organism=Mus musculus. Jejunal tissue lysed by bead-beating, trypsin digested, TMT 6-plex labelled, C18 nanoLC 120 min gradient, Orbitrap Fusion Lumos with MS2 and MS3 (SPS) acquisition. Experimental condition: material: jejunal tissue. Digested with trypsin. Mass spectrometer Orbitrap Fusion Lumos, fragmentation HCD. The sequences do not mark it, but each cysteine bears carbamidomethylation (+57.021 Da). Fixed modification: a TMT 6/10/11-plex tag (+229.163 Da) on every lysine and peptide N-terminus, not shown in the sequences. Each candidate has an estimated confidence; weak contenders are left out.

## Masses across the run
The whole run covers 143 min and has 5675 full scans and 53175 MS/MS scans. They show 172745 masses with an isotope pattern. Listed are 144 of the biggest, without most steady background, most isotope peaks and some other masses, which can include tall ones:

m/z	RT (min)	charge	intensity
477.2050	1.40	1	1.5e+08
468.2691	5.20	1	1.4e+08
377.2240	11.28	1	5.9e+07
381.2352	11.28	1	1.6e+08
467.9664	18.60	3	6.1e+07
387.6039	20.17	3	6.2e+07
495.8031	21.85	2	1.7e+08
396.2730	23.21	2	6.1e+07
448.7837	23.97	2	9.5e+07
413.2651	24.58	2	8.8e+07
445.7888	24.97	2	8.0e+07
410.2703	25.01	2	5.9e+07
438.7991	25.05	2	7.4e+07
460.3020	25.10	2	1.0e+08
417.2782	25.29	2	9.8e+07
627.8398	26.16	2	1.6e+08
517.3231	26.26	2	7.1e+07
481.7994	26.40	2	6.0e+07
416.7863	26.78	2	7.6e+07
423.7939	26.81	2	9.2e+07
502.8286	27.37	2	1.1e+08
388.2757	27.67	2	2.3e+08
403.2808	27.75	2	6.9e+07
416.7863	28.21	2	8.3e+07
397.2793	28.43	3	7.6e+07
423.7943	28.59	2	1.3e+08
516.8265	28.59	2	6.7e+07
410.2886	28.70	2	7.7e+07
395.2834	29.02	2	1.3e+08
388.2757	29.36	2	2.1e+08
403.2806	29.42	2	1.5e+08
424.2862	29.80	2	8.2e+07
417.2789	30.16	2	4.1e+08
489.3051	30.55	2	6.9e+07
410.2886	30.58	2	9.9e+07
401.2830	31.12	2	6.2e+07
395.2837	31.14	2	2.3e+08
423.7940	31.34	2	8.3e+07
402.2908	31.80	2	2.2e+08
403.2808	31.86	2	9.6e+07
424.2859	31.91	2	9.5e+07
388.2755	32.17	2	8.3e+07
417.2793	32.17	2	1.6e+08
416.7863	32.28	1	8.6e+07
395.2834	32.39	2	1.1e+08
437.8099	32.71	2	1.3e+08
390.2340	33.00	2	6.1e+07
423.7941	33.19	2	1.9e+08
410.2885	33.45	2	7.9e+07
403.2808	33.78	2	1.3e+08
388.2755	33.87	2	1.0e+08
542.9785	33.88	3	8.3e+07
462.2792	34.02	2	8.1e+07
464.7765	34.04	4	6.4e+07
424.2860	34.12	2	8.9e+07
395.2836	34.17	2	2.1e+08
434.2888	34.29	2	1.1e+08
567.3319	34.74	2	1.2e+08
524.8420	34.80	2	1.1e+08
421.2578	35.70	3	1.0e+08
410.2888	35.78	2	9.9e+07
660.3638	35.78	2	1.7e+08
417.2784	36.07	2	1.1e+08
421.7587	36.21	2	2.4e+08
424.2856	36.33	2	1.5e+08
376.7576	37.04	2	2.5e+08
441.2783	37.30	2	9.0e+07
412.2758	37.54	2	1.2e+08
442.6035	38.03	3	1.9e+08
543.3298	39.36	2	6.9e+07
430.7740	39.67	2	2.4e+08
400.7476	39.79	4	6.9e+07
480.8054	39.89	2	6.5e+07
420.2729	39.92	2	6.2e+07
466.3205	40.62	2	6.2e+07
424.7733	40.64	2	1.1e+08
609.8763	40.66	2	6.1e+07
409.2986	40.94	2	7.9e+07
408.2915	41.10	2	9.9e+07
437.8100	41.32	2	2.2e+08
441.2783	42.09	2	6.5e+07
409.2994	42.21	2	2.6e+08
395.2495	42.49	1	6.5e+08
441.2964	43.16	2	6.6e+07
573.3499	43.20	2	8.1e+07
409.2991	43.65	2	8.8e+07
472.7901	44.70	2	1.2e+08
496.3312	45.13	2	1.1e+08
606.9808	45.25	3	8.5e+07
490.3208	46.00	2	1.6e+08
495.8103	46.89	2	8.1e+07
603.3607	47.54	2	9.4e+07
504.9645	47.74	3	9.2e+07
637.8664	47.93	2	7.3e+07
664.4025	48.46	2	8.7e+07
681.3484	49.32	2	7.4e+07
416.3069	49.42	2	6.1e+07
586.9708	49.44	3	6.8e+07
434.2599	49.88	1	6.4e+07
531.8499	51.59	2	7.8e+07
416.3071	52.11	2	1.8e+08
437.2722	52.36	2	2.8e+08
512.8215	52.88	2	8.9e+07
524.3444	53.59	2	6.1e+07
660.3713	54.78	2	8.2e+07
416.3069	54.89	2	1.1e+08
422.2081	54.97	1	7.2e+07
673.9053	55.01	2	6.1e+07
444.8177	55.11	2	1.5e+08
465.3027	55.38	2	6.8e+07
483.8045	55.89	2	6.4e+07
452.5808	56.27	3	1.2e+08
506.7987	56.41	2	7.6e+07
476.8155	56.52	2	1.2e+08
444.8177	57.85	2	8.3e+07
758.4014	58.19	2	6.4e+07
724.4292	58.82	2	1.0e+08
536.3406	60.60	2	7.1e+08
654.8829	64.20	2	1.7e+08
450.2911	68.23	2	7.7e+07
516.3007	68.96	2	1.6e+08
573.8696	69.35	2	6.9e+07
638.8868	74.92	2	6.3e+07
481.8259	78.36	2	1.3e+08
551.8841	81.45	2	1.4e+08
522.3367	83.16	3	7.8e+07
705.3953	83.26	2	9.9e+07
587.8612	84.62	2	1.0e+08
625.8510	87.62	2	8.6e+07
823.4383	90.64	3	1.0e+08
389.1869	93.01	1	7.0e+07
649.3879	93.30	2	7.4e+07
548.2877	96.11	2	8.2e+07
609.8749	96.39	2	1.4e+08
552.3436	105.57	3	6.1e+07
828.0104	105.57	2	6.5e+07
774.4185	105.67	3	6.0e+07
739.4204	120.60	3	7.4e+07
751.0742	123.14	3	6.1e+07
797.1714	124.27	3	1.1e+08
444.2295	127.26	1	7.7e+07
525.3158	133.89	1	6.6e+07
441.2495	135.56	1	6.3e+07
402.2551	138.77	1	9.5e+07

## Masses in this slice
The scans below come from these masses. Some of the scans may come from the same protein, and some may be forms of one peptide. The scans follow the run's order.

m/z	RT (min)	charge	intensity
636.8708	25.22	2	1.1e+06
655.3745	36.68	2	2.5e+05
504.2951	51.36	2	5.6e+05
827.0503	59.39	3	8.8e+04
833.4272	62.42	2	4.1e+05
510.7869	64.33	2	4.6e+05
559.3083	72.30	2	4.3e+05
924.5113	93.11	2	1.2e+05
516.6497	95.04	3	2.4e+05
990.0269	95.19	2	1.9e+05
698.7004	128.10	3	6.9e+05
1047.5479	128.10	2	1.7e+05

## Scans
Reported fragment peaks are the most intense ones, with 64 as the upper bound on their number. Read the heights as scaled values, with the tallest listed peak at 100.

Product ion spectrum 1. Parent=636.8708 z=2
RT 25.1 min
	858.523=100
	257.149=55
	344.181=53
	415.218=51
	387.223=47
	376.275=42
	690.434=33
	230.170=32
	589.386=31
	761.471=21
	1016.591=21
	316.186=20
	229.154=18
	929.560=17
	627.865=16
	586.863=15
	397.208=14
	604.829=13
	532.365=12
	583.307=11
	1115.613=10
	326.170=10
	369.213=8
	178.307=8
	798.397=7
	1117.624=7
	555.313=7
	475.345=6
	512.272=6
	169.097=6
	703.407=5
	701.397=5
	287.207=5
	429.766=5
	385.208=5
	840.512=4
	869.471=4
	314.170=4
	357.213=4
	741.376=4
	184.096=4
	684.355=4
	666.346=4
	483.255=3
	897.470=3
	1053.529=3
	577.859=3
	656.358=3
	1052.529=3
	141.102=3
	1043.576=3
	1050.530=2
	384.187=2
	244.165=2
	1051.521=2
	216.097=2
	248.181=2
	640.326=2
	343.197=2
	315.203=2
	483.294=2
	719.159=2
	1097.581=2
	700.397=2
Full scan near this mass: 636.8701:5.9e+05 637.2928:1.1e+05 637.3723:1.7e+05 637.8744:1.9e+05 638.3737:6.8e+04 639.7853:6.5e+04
Match: not identified

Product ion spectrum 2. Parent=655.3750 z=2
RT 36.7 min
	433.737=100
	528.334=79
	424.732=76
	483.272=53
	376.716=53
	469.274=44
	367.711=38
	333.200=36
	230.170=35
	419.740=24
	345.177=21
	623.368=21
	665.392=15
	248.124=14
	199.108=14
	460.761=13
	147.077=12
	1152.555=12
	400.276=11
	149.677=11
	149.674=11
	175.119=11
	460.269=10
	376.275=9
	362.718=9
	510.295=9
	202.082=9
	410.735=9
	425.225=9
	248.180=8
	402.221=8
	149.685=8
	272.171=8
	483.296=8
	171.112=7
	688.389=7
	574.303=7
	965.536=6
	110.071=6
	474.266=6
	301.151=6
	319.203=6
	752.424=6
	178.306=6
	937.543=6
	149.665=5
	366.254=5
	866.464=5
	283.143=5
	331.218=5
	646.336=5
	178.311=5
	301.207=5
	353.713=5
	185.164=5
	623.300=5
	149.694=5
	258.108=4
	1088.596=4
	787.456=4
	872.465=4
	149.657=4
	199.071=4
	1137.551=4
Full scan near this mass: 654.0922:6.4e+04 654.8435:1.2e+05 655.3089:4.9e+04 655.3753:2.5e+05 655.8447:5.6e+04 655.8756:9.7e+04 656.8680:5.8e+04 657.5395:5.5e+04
Match: AVQHSNVVIN - 95%
Source protein: NADH dehydrogenase [ubiquinone] 1 alpha subcomplex subunit 9, mitochondrial (Ndufa9, Q9DC69)
What each peak is:
| m/z | ion |
|---|---|
| 110.071 | immonium H |
| 202.082 | int. SN |
| 230.170 | whole tag |
| 301.151 | int. SNV |
| 301.207 | b1 |
| 367.711 | b5-H2O^2 |
| 376.716 | b5^2 |
| 400.276 | b2 |
| 424.732 | b6-H2O^2 |
| 425.225 | b6-NH3^2 |
| 433.737 | b6^2 |
| 474.266 | b7-H2O^2 |
| 483.272 | b7^2 |
| 528.334 | b3 |
| 665.392 | b4 |
| 752.424 | b5 |
| 866.464 | b6 |
| 937.543 | a7 |
| 965.536 | b7 |

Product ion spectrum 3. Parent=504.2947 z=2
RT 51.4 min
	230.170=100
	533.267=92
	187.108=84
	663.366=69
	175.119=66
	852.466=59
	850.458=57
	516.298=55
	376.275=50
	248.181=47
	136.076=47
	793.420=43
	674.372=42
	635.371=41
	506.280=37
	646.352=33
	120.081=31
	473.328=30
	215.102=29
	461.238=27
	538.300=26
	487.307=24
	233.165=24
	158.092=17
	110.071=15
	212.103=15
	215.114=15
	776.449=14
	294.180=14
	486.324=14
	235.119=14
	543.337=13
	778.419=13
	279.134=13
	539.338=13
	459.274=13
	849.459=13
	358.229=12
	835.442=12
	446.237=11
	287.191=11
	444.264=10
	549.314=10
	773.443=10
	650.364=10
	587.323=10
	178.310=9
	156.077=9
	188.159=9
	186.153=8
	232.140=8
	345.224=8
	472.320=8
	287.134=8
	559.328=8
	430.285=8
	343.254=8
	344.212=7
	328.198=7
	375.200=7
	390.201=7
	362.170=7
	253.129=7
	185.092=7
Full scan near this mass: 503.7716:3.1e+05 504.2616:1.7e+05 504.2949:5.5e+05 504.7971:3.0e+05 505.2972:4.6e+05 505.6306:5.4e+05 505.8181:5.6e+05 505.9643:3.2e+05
Match: GATGFLGR - 99%
Source protein: NADH dehydrogenase [ubiquinone] 1 alpha subcomplex subunit 9, mitochondrial (Ndufa9, Q9DC69)
What each peak is:
| m/z | ion |
|---|---|
| 120.081 | immonium F |
| 158.092 | y1-NH3 |
| 175.119 | y1 |
| 215.114 | y2-NH3 |
| 230.170 | whole tag |
| 232.140 | y2 |
| 287.191 | b1 |
| 328.198 | y3-NH3 |
| 345.224 | y3 |
| 358.229 | b2 |
| 375.200 | int. GFLG |
| 459.274 | b3 |
| 516.298 | b4 |
| 549.314 | y5 |
| 635.371 | a5 |
| 650.364 | y6 |
| 663.366 | b5 |
| 776.449 | b6 |

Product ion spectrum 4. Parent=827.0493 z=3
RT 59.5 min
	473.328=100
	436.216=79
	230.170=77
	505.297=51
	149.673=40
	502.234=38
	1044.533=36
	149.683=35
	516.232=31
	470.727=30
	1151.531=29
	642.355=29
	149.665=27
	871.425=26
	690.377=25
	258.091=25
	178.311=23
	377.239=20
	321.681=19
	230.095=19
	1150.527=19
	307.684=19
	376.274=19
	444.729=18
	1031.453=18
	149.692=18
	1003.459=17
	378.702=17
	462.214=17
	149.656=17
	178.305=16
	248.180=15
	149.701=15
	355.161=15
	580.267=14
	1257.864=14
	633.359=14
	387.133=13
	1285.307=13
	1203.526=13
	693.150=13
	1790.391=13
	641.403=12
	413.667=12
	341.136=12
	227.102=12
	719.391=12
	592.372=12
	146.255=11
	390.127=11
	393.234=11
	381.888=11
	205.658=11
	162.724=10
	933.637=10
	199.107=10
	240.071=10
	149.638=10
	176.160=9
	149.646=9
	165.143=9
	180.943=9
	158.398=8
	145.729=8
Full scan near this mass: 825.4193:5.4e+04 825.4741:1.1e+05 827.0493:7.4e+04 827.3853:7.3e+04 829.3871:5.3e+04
Match: FQHNDCFPCPEQGCPK - 99%
Source protein: Pancreatic lipase-related protein 2 (Pnliprp2, P17892)
What each peak is:
| m/z | ion |
|---|---|
| 230.170 | whole tag |
| 321.681 | b3^2 |
| 355.161 | int. PEQ |
| 376.274 | y1 |
| 377.239 | b1 |
| 378.702 | b4^2 |
| 387.133 | int. CPE |
| 436.216 | b5^2 |
| 473.328 | y2 |
| 505.297 | b2 |
| 516.232 | b6^2 |
| 633.359 | y3 |
| 642.355 | b3 |
| 690.377 | y4 |
| 871.425 | b5 |
| 1003.459 | a6 |
| 1031.453 | b6 |
| 1044.533 | y7 |

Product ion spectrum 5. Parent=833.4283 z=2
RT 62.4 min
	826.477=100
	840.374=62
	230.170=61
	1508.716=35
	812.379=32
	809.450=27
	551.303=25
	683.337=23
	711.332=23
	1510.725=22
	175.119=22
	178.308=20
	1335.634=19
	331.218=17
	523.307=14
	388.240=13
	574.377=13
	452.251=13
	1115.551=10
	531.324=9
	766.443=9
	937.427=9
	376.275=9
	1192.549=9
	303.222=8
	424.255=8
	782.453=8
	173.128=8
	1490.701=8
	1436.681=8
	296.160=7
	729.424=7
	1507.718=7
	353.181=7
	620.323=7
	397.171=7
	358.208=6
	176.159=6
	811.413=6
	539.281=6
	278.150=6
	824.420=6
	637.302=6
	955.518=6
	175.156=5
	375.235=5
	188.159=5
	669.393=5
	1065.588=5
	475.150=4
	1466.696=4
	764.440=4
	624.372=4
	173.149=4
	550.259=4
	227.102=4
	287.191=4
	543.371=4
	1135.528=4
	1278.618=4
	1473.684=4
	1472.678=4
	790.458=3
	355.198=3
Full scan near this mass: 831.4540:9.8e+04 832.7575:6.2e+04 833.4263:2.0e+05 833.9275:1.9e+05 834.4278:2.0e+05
Match: TGYCEPPTGVSLR - 99%
Source protein: Cytochrome c1, heme protein, mitochondrial (Cyc1, Q9D0M3)
What each peak is:
| m/z | ion |
|---|---|
| 175.119 | y1 |
| 227.102 | int. EP |
| 230.170 | whole tag |
| 278.150 | int. PPT-H2O |
| 296.160 | int. PPT |
| 303.222 | a1 |
| 331.218 | b1 |
| 353.181 | int. PPTG |
| 355.198 | int. PTGV |
| 358.208 | y3-NH3 |
| 375.235 | y3 |
| 388.240 | b2 |
| 452.251 | int. PPTGV |
| 523.307 | a3 |
| 531.324 | y5 |
| 539.281 | int. PPTGVS |
| 551.303 | b3 |
| 683.337 | a4 |
| 711.332 | b4 |
| 729.424 | y7 |
| 809.450 | y8-NH3 |
| 812.379 | a5 |
| 824.420 | prec-H2O^2 |
| 826.477 | y8 |
| 840.374 | b5 |
| 937.427 | b6 |
| 955.518 | y9 |
| 1115.551 | y10 |
| 1135.528 | b8 |
| 1192.549 | b9 |
| 1278.618 | y11 |
| 1335.634 | y12 |

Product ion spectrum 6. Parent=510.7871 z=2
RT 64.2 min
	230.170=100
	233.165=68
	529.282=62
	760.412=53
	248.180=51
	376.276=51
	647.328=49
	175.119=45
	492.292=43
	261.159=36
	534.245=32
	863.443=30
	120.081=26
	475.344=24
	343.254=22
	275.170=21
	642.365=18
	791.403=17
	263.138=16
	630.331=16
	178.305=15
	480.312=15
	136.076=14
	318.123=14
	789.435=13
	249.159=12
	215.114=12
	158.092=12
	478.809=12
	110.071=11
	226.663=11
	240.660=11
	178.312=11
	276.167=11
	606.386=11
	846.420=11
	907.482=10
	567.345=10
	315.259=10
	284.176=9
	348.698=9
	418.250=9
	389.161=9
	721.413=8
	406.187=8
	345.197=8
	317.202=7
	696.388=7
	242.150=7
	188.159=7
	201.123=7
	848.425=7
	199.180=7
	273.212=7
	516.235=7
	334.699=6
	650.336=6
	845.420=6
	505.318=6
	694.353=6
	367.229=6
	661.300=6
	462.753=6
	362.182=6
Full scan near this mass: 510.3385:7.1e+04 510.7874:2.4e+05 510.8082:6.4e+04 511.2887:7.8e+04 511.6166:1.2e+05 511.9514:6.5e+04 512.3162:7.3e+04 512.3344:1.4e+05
Match: PSDIFGR - 95%
Source protein: NADH dehydrogenase [ubiquinone] 1 alpha subcomplex subunit 9, mitochondrial (Ndufa9, Q9DC69)
What each peak is:
| m/z | ion |
|---|---|
| 120.081 | immonium F |
| 158.092 | y1-NH3 |
| 175.119 | y1 |
| 215.114 | y2-NH3 |
| 230.170 | whole tag |
| 362.182 | y3-NH3 |
| 492.292 | y4 |
| 529.282 | b3 |
| 642.365 | b4 |
| 694.353 | y6 |
| 789.435 | b5 |

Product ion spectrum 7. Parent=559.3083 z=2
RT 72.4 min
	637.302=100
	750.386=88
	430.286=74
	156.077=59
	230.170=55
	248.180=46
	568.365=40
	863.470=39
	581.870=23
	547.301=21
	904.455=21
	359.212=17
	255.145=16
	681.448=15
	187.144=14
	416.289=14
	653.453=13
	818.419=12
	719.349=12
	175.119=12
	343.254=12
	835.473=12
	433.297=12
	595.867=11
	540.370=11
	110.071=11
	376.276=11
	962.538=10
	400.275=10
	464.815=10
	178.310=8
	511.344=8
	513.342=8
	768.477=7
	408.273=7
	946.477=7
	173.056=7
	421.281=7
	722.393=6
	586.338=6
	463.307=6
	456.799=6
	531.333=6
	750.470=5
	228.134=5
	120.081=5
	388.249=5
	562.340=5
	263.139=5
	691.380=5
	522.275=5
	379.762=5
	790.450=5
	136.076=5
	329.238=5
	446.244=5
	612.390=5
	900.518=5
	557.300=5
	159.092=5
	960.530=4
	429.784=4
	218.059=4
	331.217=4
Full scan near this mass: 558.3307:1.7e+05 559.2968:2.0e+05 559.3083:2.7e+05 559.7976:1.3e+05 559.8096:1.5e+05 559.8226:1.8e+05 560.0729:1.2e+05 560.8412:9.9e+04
Match: EYDLIVH - 98%
Source protein: Vacuolar protein sorting-associated protein 26A (Vps26a, P40336)
What each peak is:
| m/z | ion |
|---|---|
| 110.071 | immonium H |
| 136.076 | immonium Y |
| 156.077 | y1 |
| 230.170 | whole tag |
| 255.145 | y2 |
| 331.217 | a1 |
| 359.212 | b1 |
| 522.275 | b2 |
| 637.302 | b3 |
| 722.393 | a4 |
| 750.386 | b4 |
| 835.473 | a5 |
| 863.470 | b5 |
| 962.538 | b6 |

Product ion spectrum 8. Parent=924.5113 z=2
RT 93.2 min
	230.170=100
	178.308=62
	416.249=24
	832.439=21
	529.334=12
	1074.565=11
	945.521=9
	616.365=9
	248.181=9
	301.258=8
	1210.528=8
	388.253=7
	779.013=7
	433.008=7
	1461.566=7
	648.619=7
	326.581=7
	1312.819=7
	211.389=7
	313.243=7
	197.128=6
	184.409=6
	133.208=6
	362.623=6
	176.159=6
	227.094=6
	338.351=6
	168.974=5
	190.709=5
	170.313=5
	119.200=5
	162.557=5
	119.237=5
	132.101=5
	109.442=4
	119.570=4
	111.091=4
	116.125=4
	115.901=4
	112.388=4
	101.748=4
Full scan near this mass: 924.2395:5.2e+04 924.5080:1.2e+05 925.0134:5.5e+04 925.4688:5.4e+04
Match: WLSSEIEETKPA - 99%
Source protein: NADH dehydrogenase [ubiquinone] 1 alpha subcomplex subunit 9, mitochondrial (Ndufa9, Q9DC69)
What each peak is:
| m/z | ion |
|---|---|
| 230.170 | whole tag |
| 388.253 | a1 |
| 416.249 | b1 |
| 529.334 | b2 |
| 616.365 | b3 |
| 832.439 | b5 |
| 945.521 | b6 |
| 1074.565 | b7 |

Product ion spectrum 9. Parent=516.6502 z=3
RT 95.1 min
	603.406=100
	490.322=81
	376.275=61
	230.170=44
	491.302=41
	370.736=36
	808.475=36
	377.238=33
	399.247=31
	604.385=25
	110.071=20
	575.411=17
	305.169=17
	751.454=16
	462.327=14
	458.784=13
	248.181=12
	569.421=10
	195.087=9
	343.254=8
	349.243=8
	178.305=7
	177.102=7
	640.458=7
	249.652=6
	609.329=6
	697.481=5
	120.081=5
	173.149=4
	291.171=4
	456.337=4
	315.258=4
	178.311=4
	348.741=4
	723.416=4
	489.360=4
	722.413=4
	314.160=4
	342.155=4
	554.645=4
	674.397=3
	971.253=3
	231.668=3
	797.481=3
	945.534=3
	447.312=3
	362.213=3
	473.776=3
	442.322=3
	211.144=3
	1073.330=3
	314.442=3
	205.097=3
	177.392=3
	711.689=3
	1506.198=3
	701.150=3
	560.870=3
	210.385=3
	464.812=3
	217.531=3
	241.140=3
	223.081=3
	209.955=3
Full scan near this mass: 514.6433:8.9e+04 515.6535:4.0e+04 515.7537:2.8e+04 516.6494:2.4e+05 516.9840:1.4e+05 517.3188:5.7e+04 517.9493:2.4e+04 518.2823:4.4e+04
Match: FIIHGFIDK - 99%
Source protein: Pancreatic lipase-related protein 2 (Pnliprp2, P17892) (or a close relative)
What each peak is:
| m/z | ion |
|---|---|
| 110.071 | immonium H |
| 120.081 | immonium F |
| 177.102 | int. GF-CO |
| 195.087 | int. HG |
| 205.097 | int. GF |
| 230.170 | whole tag |
| 342.155 | int. HGF |
| 349.243 | a1 |
| 370.736 | b4^2 |
| 376.275 | y1 |
| 377.238 | b1 |
| 399.247 | b5^2 |
| 462.327 | a2 |
| 490.322 | b2 |
| 491.302 | y2 |
| 575.411 | a3 |
| 603.406 | b3 |
| 604.385 | y3 |
| 751.454 | y4 |
| 797.481 | b5 |
| 808.475 | y5 |
| 945.534 | y6 |

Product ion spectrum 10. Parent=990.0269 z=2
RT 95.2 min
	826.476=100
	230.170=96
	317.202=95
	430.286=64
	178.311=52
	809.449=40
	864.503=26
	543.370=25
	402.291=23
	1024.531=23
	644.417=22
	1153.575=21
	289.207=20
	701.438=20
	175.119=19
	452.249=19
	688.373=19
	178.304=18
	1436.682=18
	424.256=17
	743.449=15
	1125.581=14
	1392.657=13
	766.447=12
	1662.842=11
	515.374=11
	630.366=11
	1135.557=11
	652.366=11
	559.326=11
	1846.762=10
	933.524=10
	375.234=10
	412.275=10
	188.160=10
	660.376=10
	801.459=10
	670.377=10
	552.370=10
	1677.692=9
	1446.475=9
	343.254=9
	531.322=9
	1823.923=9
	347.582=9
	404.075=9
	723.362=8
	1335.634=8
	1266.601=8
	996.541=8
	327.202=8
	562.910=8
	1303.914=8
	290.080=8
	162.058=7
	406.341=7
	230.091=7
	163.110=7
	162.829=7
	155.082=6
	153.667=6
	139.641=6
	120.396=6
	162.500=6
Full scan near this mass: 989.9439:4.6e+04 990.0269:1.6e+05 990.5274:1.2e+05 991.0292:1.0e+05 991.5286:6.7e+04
Compared with scan 5, the neutral mass is about 313.20 Da heavier. The peaks in common include that scan's y1, y3, y5, y8 and y12. Moved by the same mass: scan 5's b1 to 644.417 (b4 here), b2 to 701.438 (b5 here), b3 to 864.503 (b6 here), b4 to 1024.531 (b7 here), b5 to 1153.575 (b8 here).
Match: SLLTGYCEPPTGVSLR - 99%
Source protein: Cytochrome c1, heme protein, mitochondrial (Cyc1, Q9D0M3)
What each peak is:
| m/z | ion |
|---|---|
| 175.119 | y1 |
| 230.170 | whole tag |
| 289.207 | a1 |
| 290.080 | int. CE |
| 317.202 | b1 |
| 375.234 | y3 |
| 402.291 | a2 |
| 412.275 | b2-H2O |
| 430.286 | b2 |
| 452.249 | int. PPTGV |
| 515.374 | a3 |
| 531.322 | y5 |
| 543.370 | b3 |
| 644.417 | b4 |
| 701.438 | b5 |
| 809.449 | y8-NH3 |
| 826.476 | y8 |
| 864.503 | b6 |
| 996.541 | a7 |
| 1024.531 | b7 |
| 1125.581 | a8 |
| 1135.557 | b8-H2O |
| 1153.575 | b8 |
| 1335.634 | y12 |
| 1436.682 | y13 |
| 1662.842 | y15 |

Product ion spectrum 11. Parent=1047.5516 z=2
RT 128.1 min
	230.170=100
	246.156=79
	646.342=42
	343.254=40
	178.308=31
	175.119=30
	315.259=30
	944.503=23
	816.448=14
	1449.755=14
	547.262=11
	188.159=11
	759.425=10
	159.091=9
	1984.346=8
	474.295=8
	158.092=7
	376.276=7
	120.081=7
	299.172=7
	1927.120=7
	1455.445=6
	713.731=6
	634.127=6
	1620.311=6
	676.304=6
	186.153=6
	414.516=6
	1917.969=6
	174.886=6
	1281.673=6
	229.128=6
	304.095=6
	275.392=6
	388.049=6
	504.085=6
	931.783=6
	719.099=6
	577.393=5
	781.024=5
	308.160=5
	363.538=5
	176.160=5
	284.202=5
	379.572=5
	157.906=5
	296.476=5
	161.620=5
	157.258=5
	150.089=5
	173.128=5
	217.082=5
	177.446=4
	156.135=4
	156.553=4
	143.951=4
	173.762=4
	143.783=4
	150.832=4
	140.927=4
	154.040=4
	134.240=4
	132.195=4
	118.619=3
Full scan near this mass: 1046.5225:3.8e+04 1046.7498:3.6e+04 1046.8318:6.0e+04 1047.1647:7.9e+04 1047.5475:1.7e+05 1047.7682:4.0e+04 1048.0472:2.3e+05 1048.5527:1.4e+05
Match: LMGDLGQLTFLEWDAR - 99%
Source protein: NADH dehydrogenase [ubiquinone] 1 alpha subcomplex subunit 9, mitochondrial (Ndufa9, Q9DC69)
What each peak is:
| m/z | ion |
|---|---|
| 120.081 | immonium F |
| 158.092 | y1-NH3 |
| 159.091 | immonium W |
| 175.119 | y1 |
| 229.128 | y2-NH3 |
| 230.170 | whole tag |
| 246.156 | y2 |
| 299.172 | int. LGQ |
| 304.095 | int. MGD |
| 315.259 | a1 |
| 343.254 | b1 |
| 474.295 | b2 |
| 547.262 | y4 |
| 646.342 | b4 |
| 676.304 | y5 |
| 759.425 | b5 |
| 816.448 | b6 |
| 944.503 | b7 |

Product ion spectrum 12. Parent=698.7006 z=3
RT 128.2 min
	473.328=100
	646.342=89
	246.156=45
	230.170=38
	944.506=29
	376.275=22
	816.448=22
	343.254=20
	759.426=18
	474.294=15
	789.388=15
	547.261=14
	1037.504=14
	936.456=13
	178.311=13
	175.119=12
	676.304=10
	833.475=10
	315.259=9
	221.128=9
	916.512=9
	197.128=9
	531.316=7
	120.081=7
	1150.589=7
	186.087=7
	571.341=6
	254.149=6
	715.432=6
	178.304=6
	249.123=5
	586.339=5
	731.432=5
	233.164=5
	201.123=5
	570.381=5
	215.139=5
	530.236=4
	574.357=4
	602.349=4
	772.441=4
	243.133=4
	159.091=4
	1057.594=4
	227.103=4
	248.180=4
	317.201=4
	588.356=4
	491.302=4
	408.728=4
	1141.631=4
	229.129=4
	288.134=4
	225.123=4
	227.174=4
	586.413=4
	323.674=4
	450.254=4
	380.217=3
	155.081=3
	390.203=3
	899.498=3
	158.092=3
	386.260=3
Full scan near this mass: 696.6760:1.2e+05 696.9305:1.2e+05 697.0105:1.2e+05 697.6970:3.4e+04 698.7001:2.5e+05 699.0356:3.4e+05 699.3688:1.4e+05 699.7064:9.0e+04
Same neutral mass as scan 11, in a different charge state and at about the same time. Shared peaks include that scan's b4, b5, b6, b7, y1, y2, y4 and y5.
Match: LMGDLGQLTFLEWDAR - 99%
Source protein: NADH dehydrogenase [ubiquinone] 1 alpha subcomplex subunit 9, mitochondrial (Ndufa9, Q9DC69)
What each peak is:
| m/z | ion |
|---|---|
| 120.081 | immonium F |
| 158.092 | y1-NH3 |
| 159.091 | immonium W |
| 175.119 | y1 |
| 186.087 | int. GQ |
| 197.128 | int. LT-H2O |
| 215.139 | int. LT |
| 221.128 | int. TF-CO |
| 225.123 | int. LE-H2O |
| 229.129 | y2-NH3 |
| 230.170 | whole tag |
| 243.133 | int. LE |
| 246.156 | y2 |
| 249.123 | int. TF |
| 315.259 | a1 |
| 343.254 | b1 |
| 390.203 | int. FLE |
| 474.294 | b2 |
| 530.236 | y4-NH3 |
| 531.316 | b3 |
| 547.261 | y4 |
| 646.342 | b4 |
| 676.304 | y5 |
| 731.432 | a5 |
| 759.426 | b5 |
| 789.388 | y6 |
| 816.448 | b6 |
| 916.512 | a7 |
| 936.456 | y7 |
| 944.506 | b7 |
| 1037.504 | y8 |
| 1057.594 | b8 |
| 1150.589 | y9 |

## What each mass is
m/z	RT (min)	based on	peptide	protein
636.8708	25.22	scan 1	no label	-
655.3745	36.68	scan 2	AVQHSNVVIN	Ndufa9
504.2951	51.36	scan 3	GATGFLGR	Ndufa9
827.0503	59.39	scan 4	FQHNDCFPCPEQGCPK	Pnliprp2
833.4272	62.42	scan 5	TGYCEPPTGVSLR	Cyc1
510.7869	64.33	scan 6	PSDIFGR	Ndufa9
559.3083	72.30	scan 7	EYDLIVH	Vps26a
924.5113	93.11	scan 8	WLSSEIEETKPA	Ndufa9
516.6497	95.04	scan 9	FIIHGFIDK	Pnliprp2 (or a close relative)
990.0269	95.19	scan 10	SLLTGYCEPPTGVSLR	Cyc1
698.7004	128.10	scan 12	LMGDLGQLTFLEWDAR	Ndufa9
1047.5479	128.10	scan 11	LMGDLGQLTFLEWDAR	Ndufa9

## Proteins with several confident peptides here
- Scans 2, 3, 6, 8, 11 and 12: 5 peptides of NADH dehydrogenase [ubiquinone] 1 alpha subcomplex subunit 9, mitochondrial (Ndufa9, Q9DC69). These scans cover residues 60-67, 96-111, 119-128, 203-209 and 361-372 of its 377 residues.
- Scans 4 and 9: 2 peptides of Pancreatic lipase-related protein 2 (Pnliprp2, P17892). These scans cover residues 104-112 and 323-338 of its 482 residues. 1 of the peptides could also come from a close relative.
- Scans 5 and 10: 2 peptides of Cytochrome c1, heme protein, mitochondrial (Cyc1, Q9D0M3). These scans cover residues 213-228 of its 325 residues.